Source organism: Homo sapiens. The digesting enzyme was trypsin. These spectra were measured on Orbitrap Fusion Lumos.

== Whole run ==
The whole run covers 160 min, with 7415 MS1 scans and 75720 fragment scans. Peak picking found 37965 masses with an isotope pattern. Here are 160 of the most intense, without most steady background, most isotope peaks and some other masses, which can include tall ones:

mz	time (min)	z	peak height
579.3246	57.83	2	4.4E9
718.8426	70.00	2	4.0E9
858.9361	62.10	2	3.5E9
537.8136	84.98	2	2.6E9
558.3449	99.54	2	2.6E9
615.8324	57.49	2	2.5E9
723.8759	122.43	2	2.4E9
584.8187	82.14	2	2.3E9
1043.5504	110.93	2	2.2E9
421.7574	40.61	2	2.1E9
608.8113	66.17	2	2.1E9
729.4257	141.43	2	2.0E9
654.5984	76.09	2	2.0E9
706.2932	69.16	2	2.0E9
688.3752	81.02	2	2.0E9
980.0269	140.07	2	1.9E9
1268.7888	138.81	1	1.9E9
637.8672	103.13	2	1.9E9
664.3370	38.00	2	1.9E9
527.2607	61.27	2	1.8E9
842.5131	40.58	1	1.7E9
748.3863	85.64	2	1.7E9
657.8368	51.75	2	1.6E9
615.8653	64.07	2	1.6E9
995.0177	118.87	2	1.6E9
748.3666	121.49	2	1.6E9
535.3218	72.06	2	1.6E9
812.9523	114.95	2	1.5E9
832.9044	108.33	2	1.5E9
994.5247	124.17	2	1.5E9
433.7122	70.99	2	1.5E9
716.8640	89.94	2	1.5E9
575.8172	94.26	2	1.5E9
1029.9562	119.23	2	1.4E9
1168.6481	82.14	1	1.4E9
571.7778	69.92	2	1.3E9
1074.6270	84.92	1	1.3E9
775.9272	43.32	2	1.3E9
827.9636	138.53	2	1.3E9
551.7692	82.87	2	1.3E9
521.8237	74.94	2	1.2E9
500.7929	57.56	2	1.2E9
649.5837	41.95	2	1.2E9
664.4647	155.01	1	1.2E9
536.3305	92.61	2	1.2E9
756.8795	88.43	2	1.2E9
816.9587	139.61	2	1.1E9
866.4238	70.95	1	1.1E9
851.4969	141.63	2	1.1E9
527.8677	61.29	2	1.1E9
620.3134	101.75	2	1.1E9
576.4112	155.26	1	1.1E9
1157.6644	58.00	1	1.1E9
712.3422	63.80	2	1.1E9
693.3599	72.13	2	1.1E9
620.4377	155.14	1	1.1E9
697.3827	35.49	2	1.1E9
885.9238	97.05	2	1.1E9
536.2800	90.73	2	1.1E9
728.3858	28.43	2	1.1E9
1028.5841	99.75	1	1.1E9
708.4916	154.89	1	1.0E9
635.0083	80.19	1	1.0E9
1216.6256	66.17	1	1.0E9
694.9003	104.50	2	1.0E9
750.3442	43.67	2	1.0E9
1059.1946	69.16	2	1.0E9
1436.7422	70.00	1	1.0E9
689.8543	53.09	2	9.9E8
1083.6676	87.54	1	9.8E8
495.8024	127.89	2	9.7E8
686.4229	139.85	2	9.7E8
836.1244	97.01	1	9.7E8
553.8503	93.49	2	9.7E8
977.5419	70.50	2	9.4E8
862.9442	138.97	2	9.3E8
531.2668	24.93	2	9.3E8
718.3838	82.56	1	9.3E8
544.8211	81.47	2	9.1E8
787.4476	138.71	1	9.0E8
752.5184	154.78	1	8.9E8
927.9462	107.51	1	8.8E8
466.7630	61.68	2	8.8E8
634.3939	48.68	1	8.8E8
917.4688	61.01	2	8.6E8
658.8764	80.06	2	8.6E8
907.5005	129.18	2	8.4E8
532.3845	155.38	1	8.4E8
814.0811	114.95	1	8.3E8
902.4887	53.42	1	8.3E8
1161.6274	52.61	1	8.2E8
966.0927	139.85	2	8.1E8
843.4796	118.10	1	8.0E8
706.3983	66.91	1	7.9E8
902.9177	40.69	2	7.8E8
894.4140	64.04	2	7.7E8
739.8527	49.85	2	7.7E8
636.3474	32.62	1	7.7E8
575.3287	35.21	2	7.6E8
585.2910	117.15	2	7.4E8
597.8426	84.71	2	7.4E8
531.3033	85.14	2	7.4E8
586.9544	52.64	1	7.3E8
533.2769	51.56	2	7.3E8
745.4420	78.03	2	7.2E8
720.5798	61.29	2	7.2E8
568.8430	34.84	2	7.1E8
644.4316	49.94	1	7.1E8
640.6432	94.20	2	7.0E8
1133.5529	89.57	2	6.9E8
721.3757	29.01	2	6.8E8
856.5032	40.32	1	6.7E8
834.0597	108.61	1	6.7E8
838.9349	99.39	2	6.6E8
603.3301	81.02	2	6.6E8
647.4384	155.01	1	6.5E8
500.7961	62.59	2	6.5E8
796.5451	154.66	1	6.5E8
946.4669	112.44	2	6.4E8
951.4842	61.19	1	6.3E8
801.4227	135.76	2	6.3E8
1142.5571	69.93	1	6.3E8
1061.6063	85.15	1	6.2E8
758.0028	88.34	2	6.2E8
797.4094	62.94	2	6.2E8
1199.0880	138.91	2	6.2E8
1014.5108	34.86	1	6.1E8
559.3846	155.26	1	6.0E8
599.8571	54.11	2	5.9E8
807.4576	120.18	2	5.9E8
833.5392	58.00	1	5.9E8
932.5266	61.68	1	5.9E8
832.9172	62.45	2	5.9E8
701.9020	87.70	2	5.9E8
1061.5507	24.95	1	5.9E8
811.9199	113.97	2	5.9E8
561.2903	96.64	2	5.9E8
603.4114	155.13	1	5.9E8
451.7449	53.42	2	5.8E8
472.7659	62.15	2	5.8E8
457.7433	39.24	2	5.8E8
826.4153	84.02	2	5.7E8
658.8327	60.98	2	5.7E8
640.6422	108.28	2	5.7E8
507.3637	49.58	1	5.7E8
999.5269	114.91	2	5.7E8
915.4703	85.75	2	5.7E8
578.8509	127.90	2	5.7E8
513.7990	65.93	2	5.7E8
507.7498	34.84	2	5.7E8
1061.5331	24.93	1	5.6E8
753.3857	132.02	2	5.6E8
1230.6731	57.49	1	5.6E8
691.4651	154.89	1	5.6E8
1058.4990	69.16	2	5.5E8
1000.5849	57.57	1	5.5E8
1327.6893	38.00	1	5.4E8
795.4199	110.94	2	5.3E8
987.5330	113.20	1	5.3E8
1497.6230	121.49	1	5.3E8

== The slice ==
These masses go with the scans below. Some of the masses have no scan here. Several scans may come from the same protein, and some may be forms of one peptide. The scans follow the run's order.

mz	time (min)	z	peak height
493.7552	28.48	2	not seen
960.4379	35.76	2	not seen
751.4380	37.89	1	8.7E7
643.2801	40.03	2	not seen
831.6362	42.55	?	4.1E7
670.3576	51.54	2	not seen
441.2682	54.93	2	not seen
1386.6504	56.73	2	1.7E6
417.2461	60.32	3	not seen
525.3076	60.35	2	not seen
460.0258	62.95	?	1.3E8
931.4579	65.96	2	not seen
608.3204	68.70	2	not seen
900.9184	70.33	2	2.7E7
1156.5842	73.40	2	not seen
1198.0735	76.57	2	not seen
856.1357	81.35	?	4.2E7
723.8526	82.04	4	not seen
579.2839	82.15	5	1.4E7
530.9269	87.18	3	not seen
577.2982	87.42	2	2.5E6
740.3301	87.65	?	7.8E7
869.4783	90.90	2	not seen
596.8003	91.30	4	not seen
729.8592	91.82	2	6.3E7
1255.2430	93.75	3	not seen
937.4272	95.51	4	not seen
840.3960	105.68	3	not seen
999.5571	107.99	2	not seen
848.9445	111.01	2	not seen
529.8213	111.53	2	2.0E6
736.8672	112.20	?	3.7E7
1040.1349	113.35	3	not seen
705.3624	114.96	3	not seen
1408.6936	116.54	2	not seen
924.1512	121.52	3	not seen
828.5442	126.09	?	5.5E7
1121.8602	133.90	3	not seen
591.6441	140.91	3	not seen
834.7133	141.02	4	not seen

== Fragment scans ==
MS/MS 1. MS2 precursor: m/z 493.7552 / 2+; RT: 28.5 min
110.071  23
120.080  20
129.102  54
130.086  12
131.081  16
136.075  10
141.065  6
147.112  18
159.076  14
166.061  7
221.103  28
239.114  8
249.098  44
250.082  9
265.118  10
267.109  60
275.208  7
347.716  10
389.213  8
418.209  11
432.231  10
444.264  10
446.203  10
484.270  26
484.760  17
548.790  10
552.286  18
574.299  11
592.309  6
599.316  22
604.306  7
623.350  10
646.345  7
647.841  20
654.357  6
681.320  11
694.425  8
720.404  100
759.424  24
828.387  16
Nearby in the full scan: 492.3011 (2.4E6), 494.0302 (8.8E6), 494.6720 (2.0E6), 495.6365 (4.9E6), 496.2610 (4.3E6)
Potential peptides:
#1 EHPAGGYKK, confident, 98%
Labelled peaks: 720.404 is y7, 267.109 is b2, 129.102 is y1-H2O, 249.098 is b2-H2O, 110.071 is imm(H), 147.112 is y1, 130.086 is y1-NH3, 574.299 is internal PAGGYK, 446.203 is internal PAGGY, 136.075 is imm(Y), 623.350 is y6, 239.114 is a2, 275.208 is y2

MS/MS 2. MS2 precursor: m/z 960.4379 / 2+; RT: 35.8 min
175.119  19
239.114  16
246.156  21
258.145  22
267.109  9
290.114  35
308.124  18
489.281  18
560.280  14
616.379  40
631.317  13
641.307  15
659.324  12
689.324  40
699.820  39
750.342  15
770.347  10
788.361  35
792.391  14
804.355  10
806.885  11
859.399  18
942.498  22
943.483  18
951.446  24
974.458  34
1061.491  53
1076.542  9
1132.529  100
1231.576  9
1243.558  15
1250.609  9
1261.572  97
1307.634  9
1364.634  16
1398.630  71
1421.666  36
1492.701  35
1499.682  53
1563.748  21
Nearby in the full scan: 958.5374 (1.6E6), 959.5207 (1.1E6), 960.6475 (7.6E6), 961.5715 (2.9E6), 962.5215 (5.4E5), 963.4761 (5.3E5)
Potential peptides:
#1 GSYLTHEASGLDEQGEAR, confident, 99%
Labelled peaks: 1132.529 is y11, 1261.572 is y12, 1398.630 is y13, 1061.491 is y10, 1499.682 is y14, 689.324 is y6, 699.820 is y13(2+), 290.114 is b3-H2O, 788.361 is b7, 974.458 is y9, 951.446 is p-H2O(2+), 258.145 is internal SGL, 246.156 is y2, 175.119 is y1, 308.124 is b3, 859.399 is b8, 239.114 is internal TH, 750.342 is y14(2+), 1243.558 is y12-H2O, 641.307 is b6-H2O, 560.280 is y5, 659.324 is b6, 806.885 is y15(2+), 770.347 is b7-H2O, 804.355 is y7, 1231.576 is b12, 267.109 is internal HE

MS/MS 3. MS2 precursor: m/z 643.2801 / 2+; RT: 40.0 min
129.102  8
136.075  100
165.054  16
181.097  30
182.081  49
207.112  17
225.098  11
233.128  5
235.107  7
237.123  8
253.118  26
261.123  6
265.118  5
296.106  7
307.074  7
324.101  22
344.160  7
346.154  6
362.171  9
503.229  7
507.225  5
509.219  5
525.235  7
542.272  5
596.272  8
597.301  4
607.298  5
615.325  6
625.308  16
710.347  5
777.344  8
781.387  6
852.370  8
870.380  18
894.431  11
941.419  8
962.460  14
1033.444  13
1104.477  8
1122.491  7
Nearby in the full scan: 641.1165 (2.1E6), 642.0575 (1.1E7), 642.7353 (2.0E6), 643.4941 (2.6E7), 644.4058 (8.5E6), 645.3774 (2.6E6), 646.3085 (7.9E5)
Potential peptides:
#1 YC[Carbamidomethyl]GKPYTYAY, confident, 99%
Labelled peaks: 136.075 is imm(Y), 182.081 is y1, 253.118 is y2, 324.101 is b2, 870.380 is b7, 962.460 is y8, 1033.444 is b8, 362.171 is internal PYT, 852.370 is b7-H2O, 777.344 is y6, 1104.477 is b9, 237.123 is internal YT-CO, 596.272 is internal PYTYA, 525.235 is internal PYTY, 235.107 is y2-H2O, 296.106 is a2, 344.160 is internal PYT-H2O, 1122.491 is y9, 261.123 is internal PY, 346.154 is internal C[Carbamidomethyl]GK, 233.128 is internal PY-CO, 265.118 is internal YT, 509.219 is b4

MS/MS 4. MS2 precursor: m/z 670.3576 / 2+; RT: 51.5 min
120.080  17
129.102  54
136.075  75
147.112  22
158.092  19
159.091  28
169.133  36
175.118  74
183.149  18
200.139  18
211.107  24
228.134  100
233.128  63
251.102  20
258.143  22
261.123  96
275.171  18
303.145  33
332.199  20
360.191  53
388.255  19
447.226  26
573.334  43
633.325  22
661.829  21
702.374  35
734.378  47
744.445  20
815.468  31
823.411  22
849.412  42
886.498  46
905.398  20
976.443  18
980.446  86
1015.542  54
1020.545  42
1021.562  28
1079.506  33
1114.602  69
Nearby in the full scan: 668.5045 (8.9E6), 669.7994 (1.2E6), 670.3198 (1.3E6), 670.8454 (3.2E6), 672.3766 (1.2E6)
Potential peptides:
#1 YREFLNLQTR, fairly confident, 90%
Labelled peaks: 136.075 is imm(Y), 175.118 is y1, 1020.545 is y8, 303.145 is b2-NH3, 823.411 is b6, 744.445 is y6, 158.092 is y1-NH3, 120.080 is imm(F)

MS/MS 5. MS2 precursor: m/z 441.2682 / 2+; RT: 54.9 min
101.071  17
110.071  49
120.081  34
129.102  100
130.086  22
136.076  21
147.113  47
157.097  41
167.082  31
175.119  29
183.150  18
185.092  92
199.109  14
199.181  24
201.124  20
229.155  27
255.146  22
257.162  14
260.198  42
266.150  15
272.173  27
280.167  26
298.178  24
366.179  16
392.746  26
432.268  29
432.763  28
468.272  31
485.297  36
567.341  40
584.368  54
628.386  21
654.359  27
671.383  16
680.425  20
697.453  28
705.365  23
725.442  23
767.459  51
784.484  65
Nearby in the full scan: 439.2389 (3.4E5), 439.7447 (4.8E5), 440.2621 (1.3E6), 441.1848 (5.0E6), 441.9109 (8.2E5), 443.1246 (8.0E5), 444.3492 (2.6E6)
Potential peptides:
#1 PERVKPR, tentative, 60%
Labelled peaks: 784.484 is y6, 767.459 is y6-NH3, 175.119 is y1, 432.268 is p-H2O(2+), 432.763 is p-NH3(2+), 272.173 is y2, 392.746 is y6(2+), 255.146 is y2-NH3, 366.179 is b3-NH3, 199.109 is a2

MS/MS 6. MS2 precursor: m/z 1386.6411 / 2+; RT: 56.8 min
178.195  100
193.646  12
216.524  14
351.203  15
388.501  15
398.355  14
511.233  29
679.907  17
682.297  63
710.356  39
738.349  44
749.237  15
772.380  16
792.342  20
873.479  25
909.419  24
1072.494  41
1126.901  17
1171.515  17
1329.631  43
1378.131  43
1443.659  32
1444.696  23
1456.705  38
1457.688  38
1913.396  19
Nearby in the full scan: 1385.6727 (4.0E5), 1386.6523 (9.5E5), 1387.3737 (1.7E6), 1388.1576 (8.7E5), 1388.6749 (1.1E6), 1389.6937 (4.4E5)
Potential peptides:
#1 SVNGATAHPHIENDGTVYNIGNC[Carbamidomethyl]FGK, fairly confident, 90%
Labelled peaks: 682.297 is y6, 738.349 is b8, 1378.131 is p-NH3(2+), 1329.631 is y12, 1072.494 is y9, 710.356 is a8, 1443.659 is b14, 511.233 is y4, 909.419 is y8, 351.203 is y3

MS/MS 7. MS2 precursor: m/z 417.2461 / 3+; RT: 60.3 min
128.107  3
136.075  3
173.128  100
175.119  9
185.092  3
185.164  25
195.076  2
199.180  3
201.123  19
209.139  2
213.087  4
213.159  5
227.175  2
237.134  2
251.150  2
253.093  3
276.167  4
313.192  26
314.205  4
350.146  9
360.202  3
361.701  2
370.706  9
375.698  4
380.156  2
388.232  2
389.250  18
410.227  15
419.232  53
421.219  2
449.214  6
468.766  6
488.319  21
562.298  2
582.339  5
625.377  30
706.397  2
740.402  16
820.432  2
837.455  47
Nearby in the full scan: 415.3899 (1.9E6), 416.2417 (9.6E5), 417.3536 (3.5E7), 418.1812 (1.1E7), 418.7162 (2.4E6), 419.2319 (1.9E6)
Potential peptides:
#1 SLLVPDHVITR, confident, 99%
Labelled peaks: 173.128 is a2, 419.232 is y7(2+), 837.455 is y7, 625.377 is y5, 313.192 is y5(2+), 185.164 is internal LV-CO, 488.319 is y4, 201.123 is b2, 389.250 is y3, 740.402 is y6, 410.227 is y7-H2O(2+), 370.706 is y6(2+), 175.119 is y1, 350.146 is internal PDH, 468.766 is y8(2+), 449.214 is internal VPDH, 213.159 is internal LV, 213.087 is internal PD, 276.167 is y2, 314.205 is b3, 199.180 is internal LL-CO, 253.093 is internal DH, 185.092 is internal PD-CO, 237.134 is internal HV, 361.701 is y6-H2O(2+), 820.432 is y7-NH3, 209.139 is internal HV-CO, 227.175 is internal LL, 562.298 is internal PDHVI

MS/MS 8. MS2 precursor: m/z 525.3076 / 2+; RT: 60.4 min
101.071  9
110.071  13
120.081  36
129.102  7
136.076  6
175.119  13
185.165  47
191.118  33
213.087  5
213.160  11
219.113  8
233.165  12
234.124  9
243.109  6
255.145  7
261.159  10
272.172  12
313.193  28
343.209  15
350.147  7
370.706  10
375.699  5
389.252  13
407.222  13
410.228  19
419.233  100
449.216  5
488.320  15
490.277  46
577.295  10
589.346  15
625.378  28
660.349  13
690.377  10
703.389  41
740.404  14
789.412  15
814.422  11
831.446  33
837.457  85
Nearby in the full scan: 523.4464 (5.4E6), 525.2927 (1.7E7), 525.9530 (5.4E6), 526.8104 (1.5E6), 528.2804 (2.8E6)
Compared with scan 7, this peptide measures about 200.12 Da lighter. The peaks in common include that scan's y3, y4, y5, y5(2+), y6, y6(2+), y7 and y7(2+).
Potential peptides:
#1 LVPDHVITR, confident, 99%
Labelled peaks: 419.233 is y7(2+), 837.457 is y7, 185.165 is a2, 313.193 is y5(2+), 625.378 is y5, 410.228 is y7-H2O(2+), 488.320 is y4, 740.404 is y6, 175.119 is y1, 110.071 is imm(H), 389.252 is y3, 213.160 is b2, 370.706 is y6(2+), 350.147 is internal PDH, 213.087 is internal PD, 449.216 is internal VPDH

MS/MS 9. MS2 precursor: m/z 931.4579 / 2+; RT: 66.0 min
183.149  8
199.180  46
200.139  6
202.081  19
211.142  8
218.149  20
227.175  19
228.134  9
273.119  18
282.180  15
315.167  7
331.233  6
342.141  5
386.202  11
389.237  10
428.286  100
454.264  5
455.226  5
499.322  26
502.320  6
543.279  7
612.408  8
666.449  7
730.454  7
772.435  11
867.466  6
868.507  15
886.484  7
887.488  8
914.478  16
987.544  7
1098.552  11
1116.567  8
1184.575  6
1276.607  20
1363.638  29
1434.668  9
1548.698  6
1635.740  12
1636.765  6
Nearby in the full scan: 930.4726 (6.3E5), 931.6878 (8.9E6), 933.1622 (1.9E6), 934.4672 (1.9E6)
Potential peptides:
#1 IISNASC[Carbamidomethyl]T[Formyl]TNC[Carbamidomethyl]LAPLAK, leaning, 75%
#2 IISNASC[Carbamidomethyl]TT[Formyl]NC[Carbamidomethyl]LAPLAK, doubtful, 15%
Positional isomers that this scan does not fully resolve.
Labelled peaks, assuming the first: 428.286 is y4, 199.180 is a2, 1363.638 is y12, 499.322 is y5, 218.149 is y2, 1276.607 is y11, 227.175 is b2, 202.081 is internal SN, 273.119 is internal SNA, 282.180 is internal LAP, 1635.740 is y15, 386.202 is internal ISNA, 772.435 is y7, 1098.552 is y10-H2O, 1434.668 is y13, 612.408 is y6, 211.142 is internal PL, 183.149 is internal PL-CO, 1116.567 is y10, 886.484 is y8, 315.167 is internal ISN, 200.139 is y2-H2O, 331.233 is y3, 1548.698 is y14

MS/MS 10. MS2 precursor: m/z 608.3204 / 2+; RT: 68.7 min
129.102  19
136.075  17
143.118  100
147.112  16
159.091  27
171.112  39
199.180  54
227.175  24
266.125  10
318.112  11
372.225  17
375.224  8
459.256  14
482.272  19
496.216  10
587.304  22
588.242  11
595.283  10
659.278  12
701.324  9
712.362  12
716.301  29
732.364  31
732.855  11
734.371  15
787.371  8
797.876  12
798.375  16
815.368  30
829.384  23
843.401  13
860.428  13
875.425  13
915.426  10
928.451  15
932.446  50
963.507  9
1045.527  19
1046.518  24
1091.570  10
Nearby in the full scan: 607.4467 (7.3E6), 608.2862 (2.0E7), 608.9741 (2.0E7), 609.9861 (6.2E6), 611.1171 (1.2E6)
Potential peptides:
#1 GILGYTEHQVV, confident, 99%
Labelled peaks: 143.118 is a2, 932.446 is y8, 171.112 is b2, 1045.527 is y9, 482.272 is y4, 136.075 is imm(Y), 734.371 is b7, 875.425 is y7, 712.362 is y6, 496.216 is internal TEHQ, 915.426 is y8-NH3

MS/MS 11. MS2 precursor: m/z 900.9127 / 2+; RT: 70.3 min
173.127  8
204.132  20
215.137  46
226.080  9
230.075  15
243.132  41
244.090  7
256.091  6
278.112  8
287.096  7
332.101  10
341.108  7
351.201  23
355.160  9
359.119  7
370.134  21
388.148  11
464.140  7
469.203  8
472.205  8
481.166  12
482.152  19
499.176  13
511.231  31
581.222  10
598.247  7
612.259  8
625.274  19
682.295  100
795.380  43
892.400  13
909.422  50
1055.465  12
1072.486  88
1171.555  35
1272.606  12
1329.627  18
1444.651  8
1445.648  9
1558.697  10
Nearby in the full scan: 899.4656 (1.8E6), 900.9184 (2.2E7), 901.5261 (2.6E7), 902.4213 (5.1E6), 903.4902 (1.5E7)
Against scan 6, this peptide measures about 971.46 Da lighter. Shared peaks include scan 6's y3, y4, y6, y8, y9 and y12. Shifted by that mass: that scan's b14 to 472.205 (b4 here).
Potential peptides:
#1 IENDGTVYNIGNC[Carbamidomethyl]FGK, confident, 99%
Labelled peaks: 682.295 is y6, 1072.486 is y9, 909.422 is y8, 215.137 is a2, 795.380 is y7, 243.132 is b2, 1171.555 is y10, 511.231 is y4, 351.201 is y3, 204.132 is y2, 625.274 is y5, 1329.627 is y12, 230.075 is internal ND, 892.400 is b8, 1055.465 is y9-NH3, 1272.606 is y11, 388.148 is internal NDGT, 1558.697 is y14, 332.101 is internal GNC[Carbamidomethyl], 226.080 is internal EN-H2O, 1445.648 is y13 iso1, 278.112 is internal YN, 472.205 is b4, 1444.651 is y13, 612.259 is b6-H2O, 341.108 is internal END-H2O, 287.096 is internal NDG, 244.090 is internal EN, 359.119 is internal END

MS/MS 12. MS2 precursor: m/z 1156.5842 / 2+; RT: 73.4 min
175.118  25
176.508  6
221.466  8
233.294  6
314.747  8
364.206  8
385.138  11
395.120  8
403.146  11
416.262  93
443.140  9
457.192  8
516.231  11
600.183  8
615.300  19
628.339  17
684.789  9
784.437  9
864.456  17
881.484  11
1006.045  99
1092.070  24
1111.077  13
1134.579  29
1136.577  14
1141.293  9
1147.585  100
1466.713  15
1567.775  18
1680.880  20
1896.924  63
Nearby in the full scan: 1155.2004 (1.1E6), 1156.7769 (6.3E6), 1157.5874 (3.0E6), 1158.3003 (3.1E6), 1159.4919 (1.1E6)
Potential peptides:
#1 EGDTLVLTC[Carbamidomethyl]AVTGNPRPN[Deamidated]QIR, confident, 99%
Labelled peaks: 1147.585 is p-H2O(2+), 1006.045 is y18(2+), 416.262 is y3, 1896.924 is b18, 175.118 is y1, 1092.070 is y20(2+), 615.300 is b6, 1567.775 is y14-NH3, 628.339 is y5, 1466.713 is y13-NH3, 1136.577 is y10-NH3, 881.484 is y7, 403.146 is b4, 385.138 is b4-H2O, 516.231 is b5, 784.437 is y6

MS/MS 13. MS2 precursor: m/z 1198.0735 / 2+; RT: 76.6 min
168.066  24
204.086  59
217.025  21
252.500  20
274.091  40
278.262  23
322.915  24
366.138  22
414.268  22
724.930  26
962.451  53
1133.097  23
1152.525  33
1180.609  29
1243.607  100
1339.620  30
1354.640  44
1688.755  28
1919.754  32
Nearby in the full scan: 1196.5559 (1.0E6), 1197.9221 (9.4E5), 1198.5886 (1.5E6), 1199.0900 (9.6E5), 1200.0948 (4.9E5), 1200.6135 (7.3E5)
Potential peptides:
#1 [Gln->pyro-Glu]-QQKPLEGEMQPAINAEDADLSK, tentative, 60%
Labelled peaks: 1243.607 is y12, 962.451 is y9, 1354.640 is y13-NH3, 1152.525 is b10, 1688.755 is y16

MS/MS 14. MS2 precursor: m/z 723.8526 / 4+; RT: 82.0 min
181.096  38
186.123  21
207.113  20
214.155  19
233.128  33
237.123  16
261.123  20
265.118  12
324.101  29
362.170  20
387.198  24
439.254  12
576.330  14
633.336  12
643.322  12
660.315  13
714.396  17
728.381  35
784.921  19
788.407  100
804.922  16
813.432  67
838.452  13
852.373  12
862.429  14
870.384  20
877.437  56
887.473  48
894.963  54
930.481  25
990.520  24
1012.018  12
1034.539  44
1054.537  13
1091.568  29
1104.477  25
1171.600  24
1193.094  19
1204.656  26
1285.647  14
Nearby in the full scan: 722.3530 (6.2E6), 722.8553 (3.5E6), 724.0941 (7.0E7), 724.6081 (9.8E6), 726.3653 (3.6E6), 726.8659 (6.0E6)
Compared with scan 3, the neutral mass is about 1606.84 Da heavier. Shared peaks include that scan's b2, b7 and b9.
Potential peptides:
#1 YC[Carbamidomethyl]GKPYTYAYGLGLNHFVPDRLC[Carbamidomethyl]K, confident, 99%
Labelled peaks: 788.407 is y6, 813.432 is y14(2+), 894.963 is y15(2+), 887.473 is y7, 1034.539 is y8, 728.381 is y12(2+), 233.128 is internal PY-CO, 324.101 is b2, 930.481 is y16(2+), 1104.477 is b9, 1171.600 is y9, 186.123 is internal GK, 261.123 is internal PY, 870.384 is b7, 362.170 is internal PYT, 784.921 is y13(2+), 804.922 is y14-NH3(2+), 237.123 is internal YT-CO, 1285.647 is y10, 576.330 is y4, 643.322 is y10(2+), 265.118 is internal YT, 1012.018 is y17(2+), 852.373 is b7-H2O

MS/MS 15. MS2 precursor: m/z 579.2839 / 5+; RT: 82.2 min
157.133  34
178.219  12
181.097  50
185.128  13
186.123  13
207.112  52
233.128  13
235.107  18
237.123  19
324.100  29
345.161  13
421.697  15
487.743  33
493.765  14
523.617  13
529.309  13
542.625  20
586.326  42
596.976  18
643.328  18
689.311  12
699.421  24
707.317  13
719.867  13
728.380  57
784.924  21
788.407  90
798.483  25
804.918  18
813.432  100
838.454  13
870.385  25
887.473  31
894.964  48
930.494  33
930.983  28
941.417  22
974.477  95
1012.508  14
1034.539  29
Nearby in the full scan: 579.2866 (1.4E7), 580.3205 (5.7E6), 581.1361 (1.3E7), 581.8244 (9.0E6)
The same neutral mass as scan 14, at another charge and at about the same time. The peaks in common include that scan's y7, y8, y10(2+), y12(2+), y13(2+), y14(2+), y15(2+) and y16(2+).
Potential peptides:
#1 YC[Carbamidomethyl]GKPYTYAYGLGLNHFVPDRLC[Carbamidomethyl]K, fairly confident, 85%
Labelled peaks: 813.432 is y14(2+), 788.407 is y6, 728.380 is y12(2+), 207.112 is internal YA-CO, 894.964 is y15(2+), 930.494 is y16(2+), 887.473 is y7, 1034.539 is y8, 324.100 is b2, 870.385 is b7, 784.924 is y13(2+), 542.625 is y14(3+), 596.976 is y15(3+), 804.918 is y14-NH3(2+), 643.328 is y10(2+), 235.107 is internal YA, 523.617 is y13(3+), 719.867 is y12-NH3(2+), 186.123 is internal GK

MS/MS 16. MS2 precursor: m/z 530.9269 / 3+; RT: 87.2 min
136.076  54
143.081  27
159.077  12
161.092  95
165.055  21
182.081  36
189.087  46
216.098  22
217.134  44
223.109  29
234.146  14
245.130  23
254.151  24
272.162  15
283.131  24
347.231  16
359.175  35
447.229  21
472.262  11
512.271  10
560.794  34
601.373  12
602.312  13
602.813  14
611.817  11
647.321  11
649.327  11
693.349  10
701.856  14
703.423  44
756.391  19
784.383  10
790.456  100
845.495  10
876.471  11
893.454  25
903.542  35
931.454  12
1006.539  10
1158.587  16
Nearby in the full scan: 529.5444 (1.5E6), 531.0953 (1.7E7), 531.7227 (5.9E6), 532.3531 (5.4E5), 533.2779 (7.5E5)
Potential peptides:
#1 TSPFNLFHHINTY, confident, 99%
Labelled peaks: 161.092 is a2, 136.076 is imm(Y), 189.087 is b2, 182.081 is y1, 359.175 is internal PFN, 283.131 is y2, 756.391 is internal PFNLFH, 1158.587 is y9, 701.856 is y11(2+), 931.454 is y7, 647.321 is y5, 472.262 is internal PFNL, 693.349 is y11-NH3(2+), 784.383 is y6

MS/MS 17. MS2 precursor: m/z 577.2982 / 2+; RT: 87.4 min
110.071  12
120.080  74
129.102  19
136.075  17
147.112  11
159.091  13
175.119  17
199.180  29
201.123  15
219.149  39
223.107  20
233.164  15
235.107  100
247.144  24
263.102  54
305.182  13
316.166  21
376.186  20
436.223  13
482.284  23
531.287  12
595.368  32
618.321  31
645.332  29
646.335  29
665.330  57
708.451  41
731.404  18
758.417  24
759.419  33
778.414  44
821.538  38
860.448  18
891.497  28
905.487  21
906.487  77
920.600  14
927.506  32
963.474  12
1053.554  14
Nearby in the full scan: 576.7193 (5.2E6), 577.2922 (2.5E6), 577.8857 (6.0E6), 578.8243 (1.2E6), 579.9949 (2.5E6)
Potential peptides:
#1 DFLITQMTGK, confident, 99%
Labelled peaks: 235.107 is a2, 120.080 is imm(F), 665.330 is y6, 263.102 is b2, 778.414 is y7, 891.497 is y8, 376.186 is b3, 129.102 is y1-H2O, 436.223 is y4, 305.182 is y3, 147.112 is y1
Likely interfering peptide: VFFINDQLR [z=2] - 175.119 is y1, 247.144 is b2, 531.287 is y4, 645.332 is y5, 758.417 is y6, 905.487 is y7

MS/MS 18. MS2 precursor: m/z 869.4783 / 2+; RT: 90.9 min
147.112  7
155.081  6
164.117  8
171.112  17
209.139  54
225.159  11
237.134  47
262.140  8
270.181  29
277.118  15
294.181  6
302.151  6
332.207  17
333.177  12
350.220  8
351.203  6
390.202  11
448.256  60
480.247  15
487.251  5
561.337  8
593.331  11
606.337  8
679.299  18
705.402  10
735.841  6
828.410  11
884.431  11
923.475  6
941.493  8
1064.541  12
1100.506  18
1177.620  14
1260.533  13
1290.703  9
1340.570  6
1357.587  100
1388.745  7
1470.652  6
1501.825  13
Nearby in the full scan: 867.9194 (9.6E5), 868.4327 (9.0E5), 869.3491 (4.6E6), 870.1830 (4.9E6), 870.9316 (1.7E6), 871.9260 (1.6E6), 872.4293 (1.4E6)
Potential peptides:
#1 HVIGGAAVTEEIIPGFK, confident, 99%
Labelled peaks: 448.256 is y4, 209.139 is a2, 237.134 is b2, 332.207 is b3-H2O, 1177.620 is b12, 1501.825 is y15, 1064.541 is b11, 593.331 is y11-H2O(2+), 705.402 is b8, 1290.703 is b13, 350.220 is b3, 561.337 is y5, 606.337 is b7, 147.112 is y1, 1388.745 is y14, 351.203 is y3, 155.081 is internal PG, 294.181 is y2, 302.151 is internal PGF
Likely interfering peptide: VAVLPC[Carbamidomethyl]SESTTC[Carbamidomethyl]LFR [z=2] - 171.112 is b2, 270.181 is b3, 884.431 is y7, 1100.506 is y9, 1260.533 is y10, 1357.587 is y11

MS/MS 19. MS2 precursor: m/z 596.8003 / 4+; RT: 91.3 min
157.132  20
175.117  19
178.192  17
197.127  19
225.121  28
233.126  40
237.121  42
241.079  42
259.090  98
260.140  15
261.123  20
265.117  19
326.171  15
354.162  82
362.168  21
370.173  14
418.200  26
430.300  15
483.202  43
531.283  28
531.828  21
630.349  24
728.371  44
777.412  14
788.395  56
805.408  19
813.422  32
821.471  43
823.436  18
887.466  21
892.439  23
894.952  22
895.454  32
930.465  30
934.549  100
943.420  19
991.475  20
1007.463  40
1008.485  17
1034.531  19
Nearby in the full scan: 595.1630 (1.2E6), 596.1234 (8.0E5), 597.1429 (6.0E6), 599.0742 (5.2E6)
Compared with scan 14, this peptide measures about 508.21 Da lighter. Shared peaks include scan 14's y6, y7, y8, y12(2+), y14(2+), y15(2+) and y16(2+). Moved by the same mass: that scan's b7 to 362.168 (b3 here).
Potential peptides:
#1 PYTYAYGLGLNHFVPDRLC[Carbamidomethyl]K, fairly confident, 90%
Labelled peaks: 788.395 is y6, 728.371 is y12(2+), 233.126 is a2, 895.454 is y15(2+) iso1, 813.422 is y14(2+), 930.465 is y16(2+), 894.952 is y15(2+), 362.168 is b3, 887.466 is y7, 261.123 is b2, 1034.531 is y8

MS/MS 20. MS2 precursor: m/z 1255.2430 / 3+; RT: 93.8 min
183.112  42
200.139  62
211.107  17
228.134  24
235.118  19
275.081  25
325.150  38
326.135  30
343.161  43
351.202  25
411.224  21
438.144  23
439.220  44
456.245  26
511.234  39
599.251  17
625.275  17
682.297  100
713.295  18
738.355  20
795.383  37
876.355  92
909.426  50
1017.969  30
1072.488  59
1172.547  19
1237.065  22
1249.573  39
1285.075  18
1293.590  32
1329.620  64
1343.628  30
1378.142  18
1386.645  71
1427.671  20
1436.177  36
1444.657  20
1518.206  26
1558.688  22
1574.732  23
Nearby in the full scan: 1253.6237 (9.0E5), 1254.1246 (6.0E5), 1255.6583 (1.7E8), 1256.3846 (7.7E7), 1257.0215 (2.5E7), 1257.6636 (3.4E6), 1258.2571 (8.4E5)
Against scan 6, the neutral mass is about 991.44 Da heavier. The peaks in common include scan 6's y3, y4, y6, y8, y9 and y12.
Potential peptides:
#1 QVDLC[Carbamidomethyl]NYVSVNGATAHPHIENDGTVYNIGNC[Carbamidomethyl]FGK, confident, 99%
Labelled peaks: 682.297 is y6, 876.355 is b7-NH3, 1386.645 is y26(2+), 1329.620 is y12, 200.139 is a2, 1072.488 is y9, 909.426 is y8, 439.220 is b4-NH3, 343.161 is b3, 511.234 is y4, 1249.573 is p-NH3(3+), 325.150 is b3-H2O, 795.383 is y7, 1436.177 is y27(2+), 1293.590 is y24(2+), 326.135 is b3-NH3, 1017.969 is y18(2+), 456.245 is b4, 275.081 is internal C[Carbamidomethyl]N, 351.202 is y3, 228.134 is b2, 438.144 is internal C[Carbamidomethyl]NY, 1574.732 is y29(2+), 1558.688 is y14, 1427.671 is y27-NH3(2+), 1444.657 is y13, 235.118 is internal HP, 1172.547 is y21(2+), 1378.142 is y26-NH3(2+), 1285.075 is y24-NH3(2+), 713.295 is b6-NH3, 211.107 is b2-NH3, 599.251 is b5-NH3, 625.275 is y5

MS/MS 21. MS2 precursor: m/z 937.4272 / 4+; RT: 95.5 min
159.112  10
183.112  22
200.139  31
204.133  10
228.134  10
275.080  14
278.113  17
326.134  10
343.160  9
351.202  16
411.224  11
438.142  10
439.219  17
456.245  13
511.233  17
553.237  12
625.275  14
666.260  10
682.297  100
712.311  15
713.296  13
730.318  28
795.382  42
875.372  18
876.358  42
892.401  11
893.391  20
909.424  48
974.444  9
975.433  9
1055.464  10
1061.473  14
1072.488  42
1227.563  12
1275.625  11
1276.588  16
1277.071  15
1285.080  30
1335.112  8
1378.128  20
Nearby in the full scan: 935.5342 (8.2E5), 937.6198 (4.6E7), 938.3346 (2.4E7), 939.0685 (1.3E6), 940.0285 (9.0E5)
Relative to scan 20, this peptide measures about 17.03 Da lighter. Recurring here: that scan's y3, y4, y5, y6, y7, y8 and y9. Moved by the same mass: scan 20's b3 to 326.134, b4 to 439.219.
Potential peptides:
#1 [Gln->pyro-Glu]-QVDLC[Carbamidomethyl]NYVSVNGATAHPHIENDGTVYNIGNC[Carbamidomethyl]FGK, fairly confident, 90%
Labelled peaks: 682.297 is y6, 909.424 is y8, 1072.488 is y9, 876.358 is b7, 795.382 is y7, 200.139 is internal NI-CO, 1285.080 is y24-NH3(2+), 183.112 is a2, 1378.128 is y26-NH3(2+), 278.113 is internal NY, 439.219 is b4, 511.233 is y4, 351.202 is y3, 625.275 is y5, 275.080 is internal C[Carbamidomethyl]N, 713.296 is b6, 1227.563 is y23-H2O(2+), 892.401 is b25(3+), 411.224 is a4, 228.134 is internal NI, 204.133 is y2, 1055.464 is y9-NH3, 326.134 is b3, 438.142 is internal C[Carbamidomethyl]NY, 975.433 is b8

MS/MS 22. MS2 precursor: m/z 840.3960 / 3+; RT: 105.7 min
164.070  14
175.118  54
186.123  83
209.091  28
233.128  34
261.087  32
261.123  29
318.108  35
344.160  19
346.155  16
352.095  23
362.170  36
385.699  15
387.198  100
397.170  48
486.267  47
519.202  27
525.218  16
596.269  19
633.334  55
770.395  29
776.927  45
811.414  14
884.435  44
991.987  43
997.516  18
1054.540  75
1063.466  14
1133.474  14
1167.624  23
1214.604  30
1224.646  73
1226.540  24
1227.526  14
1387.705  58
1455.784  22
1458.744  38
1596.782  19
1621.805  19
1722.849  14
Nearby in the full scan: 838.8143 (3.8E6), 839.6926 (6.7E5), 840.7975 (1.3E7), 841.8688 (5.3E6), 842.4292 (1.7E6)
Potential peptides:
#1 [Formyl]-YC[Carbamidomethyl]GKPYTYAYGLGLNHFVPDR, fairly confident, 90%
Labelled peaks: 387.198 is y3, 186.123 is internal GK, 1054.540 is y9, 1224.646 is y11, 1387.705 is y12, 633.334 is y5, 175.118 is y1, 486.267 is y4, 884.435 is y7, 991.987 is y17(2+), 1458.744 is y13, 362.170 is internal PYT, 233.128 is internal PY-CO, 770.395 is y6, 261.123 is internal PY, 519.202 is b4-H2O, 352.095 is b2, 1167.624 is y10, 1621.805 is y14, 344.160 is internal PYT-H2O, 596.269 is internal PYTYA, 997.516 is y8, 346.155 is internal C[Carbamidomethyl]GK, 385.699 is y6(2+), 164.070 is a1, 1722.849 is y15, 811.414 is y14(2+)

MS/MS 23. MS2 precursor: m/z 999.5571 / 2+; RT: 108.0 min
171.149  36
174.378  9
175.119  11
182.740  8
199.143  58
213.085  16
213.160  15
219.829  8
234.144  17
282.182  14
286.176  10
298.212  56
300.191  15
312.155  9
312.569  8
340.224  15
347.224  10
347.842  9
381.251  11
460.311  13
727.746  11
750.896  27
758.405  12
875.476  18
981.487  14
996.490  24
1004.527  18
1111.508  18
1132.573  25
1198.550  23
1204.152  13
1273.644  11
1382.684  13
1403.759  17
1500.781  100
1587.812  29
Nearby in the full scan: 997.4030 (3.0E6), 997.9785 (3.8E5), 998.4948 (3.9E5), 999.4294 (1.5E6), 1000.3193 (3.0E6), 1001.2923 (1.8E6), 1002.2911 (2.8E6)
Potential peptides:
#1 VVVLSPGTLQEDQATLLSK, confident, 99%
Labelled peaks: 1500.781 is y14, 199.143 is b2, 298.212 is b3, 171.149 is a2, 1587.812 is y15, 750.896 is y14(2+), 1132.573 is y10, 875.476 is y8, 1004.527 is y9, 234.144 is y2, 213.160 is internal VL, 300.191 is internal VLS, 282.182 is internal VLS-H2O, 460.311 is y4, 286.176 is internal ATL, 347.224 is y3

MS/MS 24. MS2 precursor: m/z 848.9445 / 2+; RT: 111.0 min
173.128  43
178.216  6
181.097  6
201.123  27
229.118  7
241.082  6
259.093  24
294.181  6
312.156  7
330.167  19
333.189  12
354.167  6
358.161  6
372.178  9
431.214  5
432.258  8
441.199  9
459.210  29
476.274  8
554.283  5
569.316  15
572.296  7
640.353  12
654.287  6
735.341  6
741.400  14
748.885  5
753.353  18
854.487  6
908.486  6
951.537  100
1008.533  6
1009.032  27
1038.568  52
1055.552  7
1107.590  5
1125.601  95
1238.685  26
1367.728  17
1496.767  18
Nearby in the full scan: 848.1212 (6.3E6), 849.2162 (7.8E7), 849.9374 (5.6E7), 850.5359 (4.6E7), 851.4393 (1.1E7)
Potential peptides:
#1 TVEELSSPLTAHVTGR, confident, 99%
Labelled peaks: 951.537 is y9, 1125.601 is y11, 1038.568 is y10, 173.128 is a2, 459.210 is b4, 201.123 is b2, 1238.685 is y12, 259.093 is internal EE, 330.167 is b3, 1496.767 is y14, 1367.728 is y13, 569.316 is y5, 741.400 is y7, 333.189 is y3, 640.353 is y6, 372.178 is internal EEL, 441.199 is b4-H2O, 476.274 is y9(2+), 432.258 is y4, 572.296 is b5, 229.118 is internal VE, 312.156 is b3-H2O, 241.082 is internal EE-H2O, 358.161 is internal VEE, 354.167 is internal EEL-H2O, 854.487 is y8, 748.885 is y14(2+), 1107.590 is y11-H2O, 554.283 is b5-H2O, 431.214 is a4

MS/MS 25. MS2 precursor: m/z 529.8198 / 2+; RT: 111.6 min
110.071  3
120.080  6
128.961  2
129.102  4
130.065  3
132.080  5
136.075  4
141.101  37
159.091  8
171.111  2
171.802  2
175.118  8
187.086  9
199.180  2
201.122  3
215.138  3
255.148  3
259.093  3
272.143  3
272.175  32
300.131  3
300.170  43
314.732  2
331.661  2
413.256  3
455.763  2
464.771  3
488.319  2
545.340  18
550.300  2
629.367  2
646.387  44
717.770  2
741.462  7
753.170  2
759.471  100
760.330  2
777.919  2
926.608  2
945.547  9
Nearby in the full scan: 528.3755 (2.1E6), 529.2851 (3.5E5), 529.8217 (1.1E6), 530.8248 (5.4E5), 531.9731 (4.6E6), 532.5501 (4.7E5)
Potential peptides:
#1 LWLTGSLLR, confident, 99%
Labelled peaks: 759.471 is y7, 646.387 is y6, 300.170 is b2, 272.175 is a2, 545.340 is y5, 945.547 is y8, 175.118 is y1, 159.091 is imm(W), 741.462 is y7-H2O, 215.138 is internal LT, 201.122 is internal SL, 413.256 is b3, 464.771 is y8-NH3(2+), 629.367 is y6-NH3, 488.319 is y4

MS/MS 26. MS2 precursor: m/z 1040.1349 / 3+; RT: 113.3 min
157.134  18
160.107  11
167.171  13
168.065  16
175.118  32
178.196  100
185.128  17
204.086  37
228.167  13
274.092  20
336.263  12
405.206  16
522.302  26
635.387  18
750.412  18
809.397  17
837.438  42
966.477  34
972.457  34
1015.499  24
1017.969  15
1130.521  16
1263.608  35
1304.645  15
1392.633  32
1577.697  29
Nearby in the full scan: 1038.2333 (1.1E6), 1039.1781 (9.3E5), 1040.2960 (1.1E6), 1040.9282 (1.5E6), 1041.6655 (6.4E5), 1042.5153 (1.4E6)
Potential peptides:
#1 ALVLDC[Carbamidomethyl]HYPEDEVGQED[Dehydrated]EAESDIFSIR, doubtful, 25%
#2 ALVLDC[Carbamidomethyl]HYPEDEVGQE[Dehydrated]DEAESDIFSIR, doubtful, 5%
#3 ALVLDC[Carbamidomethyl]HYPEDEVGQEDE[Dehydrated]AESDIFSIR, doubtful, 5%
Positional isomers that this scan does not fully resolve.
Labelled peaks, assuming the first: 837.438 is y7, 966.477 is y8, 972.457 is b8, 1392.633 is y12, 175.118 is y1, 1577.697 is y14, 522.302 is y4, 635.387 is y5, 750.412 is y6, 157.134 is a2, 809.397 is b7, 185.128 is b2, 405.206 is b7(2+)

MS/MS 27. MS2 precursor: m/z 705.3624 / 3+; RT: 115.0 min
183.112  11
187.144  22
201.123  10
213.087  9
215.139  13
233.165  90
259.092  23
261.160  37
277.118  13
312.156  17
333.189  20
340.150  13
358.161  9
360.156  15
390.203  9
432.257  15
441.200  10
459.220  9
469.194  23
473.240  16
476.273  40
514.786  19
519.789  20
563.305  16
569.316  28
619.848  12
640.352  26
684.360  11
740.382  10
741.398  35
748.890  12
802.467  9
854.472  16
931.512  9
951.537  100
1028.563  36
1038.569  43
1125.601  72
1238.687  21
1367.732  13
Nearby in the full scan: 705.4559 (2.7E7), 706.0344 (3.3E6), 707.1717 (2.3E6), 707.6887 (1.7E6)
Compared with scan 24, the neutral mass is about 417.19 Da heavier. Recurring here: scan 24's y7, y9, y9(2+), y10, y11, y12, y13 and y14(2+).
Potential peptides:
#1 LFET[Formyl]VEELSSPLTAHVTGR, leaning, 65%
Labelled peaks: 951.537 is y9, 233.165 is a2, 1125.601 is y11, 1038.569 is y10, 476.273 is y9(2+), 261.160 is b2, 741.398 is y7, 569.316 is y5, 640.352 is y6, 259.092 is internal ET[Formyl], 187.144 is internal LT-CO, 1238.687 is y12, 333.189 is y3, 519.789 is y10(2+), 563.305 is y11(2+), 432.257 is y4, 215.139 is internal LT, 1367.732 is y13, 277.118 is internal FE, 340.150 is internal ET[Formyl]V-H2O, 619.848 is y12(2+), 748.890 is y14(2+), 183.112 is internal LS-H2O, 201.123 is internal LS, 740.382 is y14-NH3(2+), 358.161 is internal ET[Formyl]V, 390.203 is b3

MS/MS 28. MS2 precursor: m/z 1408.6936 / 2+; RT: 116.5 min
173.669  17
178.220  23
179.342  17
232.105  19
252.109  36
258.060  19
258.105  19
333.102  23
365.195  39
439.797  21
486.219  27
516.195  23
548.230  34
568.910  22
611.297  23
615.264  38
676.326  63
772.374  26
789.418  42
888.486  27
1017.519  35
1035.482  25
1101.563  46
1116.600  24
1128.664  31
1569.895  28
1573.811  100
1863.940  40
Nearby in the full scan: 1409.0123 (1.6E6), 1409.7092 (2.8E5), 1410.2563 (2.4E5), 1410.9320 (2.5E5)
Potential peptides:
#1 VEEQEPELTSTPNFVVEVIKNDDGK, fairly confident, 90%
Labelled peaks: 1573.811 is y14, 676.326 is y6, 1101.563 is y20(2+), 789.418 is y7, 615.264 is b5, 1017.519 is y9, 548.230 is y5, 888.486 is y8, 486.219 is b4, 772.374 is y7-NH3, 1116.600 is y10, 516.195 is internal EEQE

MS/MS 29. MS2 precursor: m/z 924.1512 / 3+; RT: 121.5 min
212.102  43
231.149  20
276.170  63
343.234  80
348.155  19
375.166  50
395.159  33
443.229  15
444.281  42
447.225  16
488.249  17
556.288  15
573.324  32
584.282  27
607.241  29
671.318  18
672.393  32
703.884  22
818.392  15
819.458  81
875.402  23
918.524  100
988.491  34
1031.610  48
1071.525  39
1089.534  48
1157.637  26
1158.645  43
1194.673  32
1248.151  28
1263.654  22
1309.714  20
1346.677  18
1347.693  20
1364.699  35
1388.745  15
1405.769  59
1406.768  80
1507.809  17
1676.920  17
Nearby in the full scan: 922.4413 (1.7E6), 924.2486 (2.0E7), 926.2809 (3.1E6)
Potential peptides:
#1 FKPSYVHSFGLTPN[Deamidated]YIVFVETPVK, confident, 98%
Labelled peaks: 918.524 is y8, 819.458 is y7, 1406.768 is y12, 343.234 is y3, 276.170 is b2, 1031.610 is y9, 444.281 is y4, 1364.699 is b12, 1194.673 is y10, 573.324 is y5, 672.393 is y6, 1248.151 is y22(2+), 584.282 is internal PSYVH, 703.884 is y12(2+), 1263.654 is b11, 1347.693 is b12-NH3, 1309.714 is y11, 348.155 is internal PSY, 1346.677 is b12-H2O, 671.318 is internal PSYVHS, 1507.809 is y13, 447.225 is internal PSYV, 443.229 is b4-NH3, 556.288 is y5-NH3, 1388.745 is y12-H2O

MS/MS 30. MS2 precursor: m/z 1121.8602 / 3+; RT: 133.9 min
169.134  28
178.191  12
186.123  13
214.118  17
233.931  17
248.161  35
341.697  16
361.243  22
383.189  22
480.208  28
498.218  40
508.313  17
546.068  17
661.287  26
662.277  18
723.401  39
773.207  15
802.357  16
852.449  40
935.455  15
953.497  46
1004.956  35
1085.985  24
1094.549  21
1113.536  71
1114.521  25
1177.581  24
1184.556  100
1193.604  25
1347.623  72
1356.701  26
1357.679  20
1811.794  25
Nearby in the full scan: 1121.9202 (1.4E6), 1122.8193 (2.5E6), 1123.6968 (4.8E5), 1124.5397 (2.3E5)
Potential peptides:
#1 GVEVTD[Dehydrated]NALVNVYPVGEDYYAC[Carbamidomethyl]TETNFITK, doubtful, 25%
#2 GVEVT[Dehydrated]DNALVNVYPVGEDYYAC[Carbamidomethyl]TETNFITK, doubtful, 10%
Positional isomers that this scan does not fully resolve.
Labelled peaks, assuming the first: 1184.556 is y10, 1347.623 is y11, 1113.536 is y9, 953.497 is y8, 852.449 is y7, 498.218 is internal PVGED, 723.401 is y6, 248.161 is y2, 1356.701 is b13, 661.287 is internal PVGEDY, 1811.794 is y15, 1193.604 is b12, 1085.985 is y18(2+), 361.243 is y3, 1094.549 is b11, 214.118 is internal VN, 508.313 is y4, 186.123 is internal VN-CO

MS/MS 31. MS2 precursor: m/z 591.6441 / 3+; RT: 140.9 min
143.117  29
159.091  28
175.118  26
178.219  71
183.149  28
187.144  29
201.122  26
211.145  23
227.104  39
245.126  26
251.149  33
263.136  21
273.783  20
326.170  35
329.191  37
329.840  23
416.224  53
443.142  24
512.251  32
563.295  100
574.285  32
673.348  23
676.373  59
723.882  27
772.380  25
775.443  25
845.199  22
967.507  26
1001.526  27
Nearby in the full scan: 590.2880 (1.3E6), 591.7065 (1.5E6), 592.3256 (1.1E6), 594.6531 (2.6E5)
Potential peptides:
#1 ETIWLEPEVLFSGPR, confident, 99%
Labelled peaks: 563.295 is y5, 676.373 is y6, 416.224 is y4, 227.104 is internal EP, 329.191 is y3, 326.170 is b3-H2O, 512.251 is b4-H2O, 159.091 is imm(W), 1001.526 is y9, 175.118 is y1, 775.443 is y7, 772.380 is b6, 673.348 is internal PEVLFS

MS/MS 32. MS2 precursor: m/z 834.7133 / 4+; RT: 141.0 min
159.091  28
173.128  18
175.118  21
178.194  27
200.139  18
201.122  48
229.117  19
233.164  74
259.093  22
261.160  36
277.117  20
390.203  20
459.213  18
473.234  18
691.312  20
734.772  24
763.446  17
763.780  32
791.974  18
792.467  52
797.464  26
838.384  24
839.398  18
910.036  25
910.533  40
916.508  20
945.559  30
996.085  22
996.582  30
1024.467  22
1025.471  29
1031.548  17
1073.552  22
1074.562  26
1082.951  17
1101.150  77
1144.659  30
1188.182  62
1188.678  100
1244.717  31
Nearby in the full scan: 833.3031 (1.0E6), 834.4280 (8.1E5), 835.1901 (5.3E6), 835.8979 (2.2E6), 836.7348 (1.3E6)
Potential peptides:
#1 LFETVEELSSPLTAHVTGRIPLWLTGSLLR, fairly confident, 90%
Labelled peaks: 1188.678 is y22(2+) iso1, 1101.150 is y20(2+), 233.164 is a2, 1188.182 is y22(2+), 792.467 is y22(3+), 201.122 is internal TV, 910.533 is y16(2+) iso1, 261.160 is b2, 763.780 is y21(3+) iso1, 1244.717 is y23(2+), 1144.659 is y21(2+), 996.582 is y18(2+) iso1, 945.559 is y8, 159.091 is imm(W), 910.036 is y16(2+), 259.093 is internal EE, 996.085 is y18(2+), 175.118 is y1, 277.117 is internal FE, 390.203 is b3, 229.117 is internal VE, 173.128 is internal TV-CO, 791.974 is y14(2+), 473.234 is b4-H2O, 763.446 is y21(3+)

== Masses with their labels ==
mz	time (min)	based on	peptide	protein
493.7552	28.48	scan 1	EHPAGGYKK	RPE65
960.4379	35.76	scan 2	GSYLTHEASGLDEQGEAR	CADM4
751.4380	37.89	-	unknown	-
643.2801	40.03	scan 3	YC[Carbamidomethyl]GKPYTYAY	RPE65
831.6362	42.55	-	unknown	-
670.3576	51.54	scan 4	YREFLNLQTR	SNX19
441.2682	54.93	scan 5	PERVKPR (uncertain)	-
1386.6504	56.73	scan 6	SVNGATAHPHIENDGTVYNIGNC[Carbamidomethyl]FGK	RPE65
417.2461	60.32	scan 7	SLLVPDHVITR	AK4
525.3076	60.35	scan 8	LVPDHVITR	AK4
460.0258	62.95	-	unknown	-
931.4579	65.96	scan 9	IISNASC[Carbamidomethyl]T[Formyl]TNC[Carbamidomethyl]LAPLAK (site uncertain)	GAPDH
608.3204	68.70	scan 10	GILGYTEHQVV	GAPDH
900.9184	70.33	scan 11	IENDGTVYNIGNC[Carbamidomethyl]FGK	RPE65
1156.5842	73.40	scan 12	EGDTLVLTC[Carbamidomethyl]AVTGNPRPN[Deamidated]QIR	CADM4
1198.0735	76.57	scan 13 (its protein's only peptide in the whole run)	[Gln->pyro-Glu]-QQKPLEGEMQPAINAEDADLSK (uncertain)	AKAP5, if the peptide is right (rests on one peptide)
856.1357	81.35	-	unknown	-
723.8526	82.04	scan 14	YC[Carbamidomethyl]GKPYTYAYGLGLNHFVPDRLC[Carbamidomethyl]K	RPE65
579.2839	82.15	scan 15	YC[Carbamidomethyl]GKPYTYAYGLGLNHFVPDRLC[Carbamidomethyl]K	RPE65
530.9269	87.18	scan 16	TSPFNLFHHINTY	RPE65
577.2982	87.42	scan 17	DFLITQMTGK	MRPL44
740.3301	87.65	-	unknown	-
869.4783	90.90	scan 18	HVIGGAAVTEEIIPGFK	PYROXD2
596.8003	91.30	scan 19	PYTYAYGLGLNHFVPDRLC[Carbamidomethyl]K	RPE65
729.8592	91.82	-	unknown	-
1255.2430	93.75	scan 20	QVDLC[Carbamidomethyl]NYVSVNGATAHPHIENDGTVYNIGNC[Carbamidomethyl]FGK	RPE65
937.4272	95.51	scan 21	[Gln->pyro-Glu]-QVDLC[Carbamidomethyl]NYVSVNGATAHPHIENDGTVYNIGNC[Carbamidomethyl]FGK	RPE65
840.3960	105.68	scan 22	[Formyl]-YC[Carbamidomethyl]GKPYTYAYGLGLNHFVPDR	RPE65
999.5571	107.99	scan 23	VVVLSPGTLQEDQATLLSK	AP5Z1
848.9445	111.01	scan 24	TVEELSSPLTAHVTGR	RPE65
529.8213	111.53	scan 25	LWLTGSLLR	RPE65
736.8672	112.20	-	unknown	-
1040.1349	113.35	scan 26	ALVLDC[Carbamidomethyl]HYPEDEVGQED[Dehydrated]EAESDIFSIR (only a guess)	C1QBP, if the peptide is right
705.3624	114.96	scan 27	LFET[Formyl]VEELSSPLTAHVTGR (uncertain)	RPE65, if the peptide is right
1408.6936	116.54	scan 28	VEEQEPELTSTPNFVVEVIKNDDGK	C1QBP
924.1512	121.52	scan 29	FKPSYVHSFGLTPN[Deamidated]YIVFVETPVK	RPE65
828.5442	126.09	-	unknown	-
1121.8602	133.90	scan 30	GVEVTD[Dehydrated]NALVNVYPVGEDYYAC[Carbamidomethyl]TETNFITK (only a guess)	RPE65, if the peptide is right
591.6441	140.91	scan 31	ETIWLEPEVLFSGPR	RPE65
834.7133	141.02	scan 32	LFETVEELSSPLTAHVTGRIPLWLTGSLLR	RPE65

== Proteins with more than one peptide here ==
- Scans 1, 3, 6, 11, 14, 15, 16, 19, 20, 21, 22, 24, 25, 29, 31 and 32: 14 peptides of Retinoid isomerohydrolase (RPE65, Q16518). These scans cover residues 6-44, 165-198, 235-258, 306-318, 399-413 and 426-449 of its 533 residues. Scans 27 and 30 may belong here too.
- Scans 2 and 12: 2 peptides of Cell adhesion molecule 4 (CADM4, Q8NFZ8). These scans cover residues 237-257 and 353-370 of its 388 residues.
- Scans 7 and 8: 2 peptides of Adenylate kinase 4, mitochondrial (AK4, P27144). These scans cover residues 61-71 of its 223 residues.
- Scans 9 and 10: 2 peptides of Glyceraldehyde-3-phosphate dehydrogenase (GAPDH, P04406). These scans cover residues 146-162 and 272-282 of its 335 residues.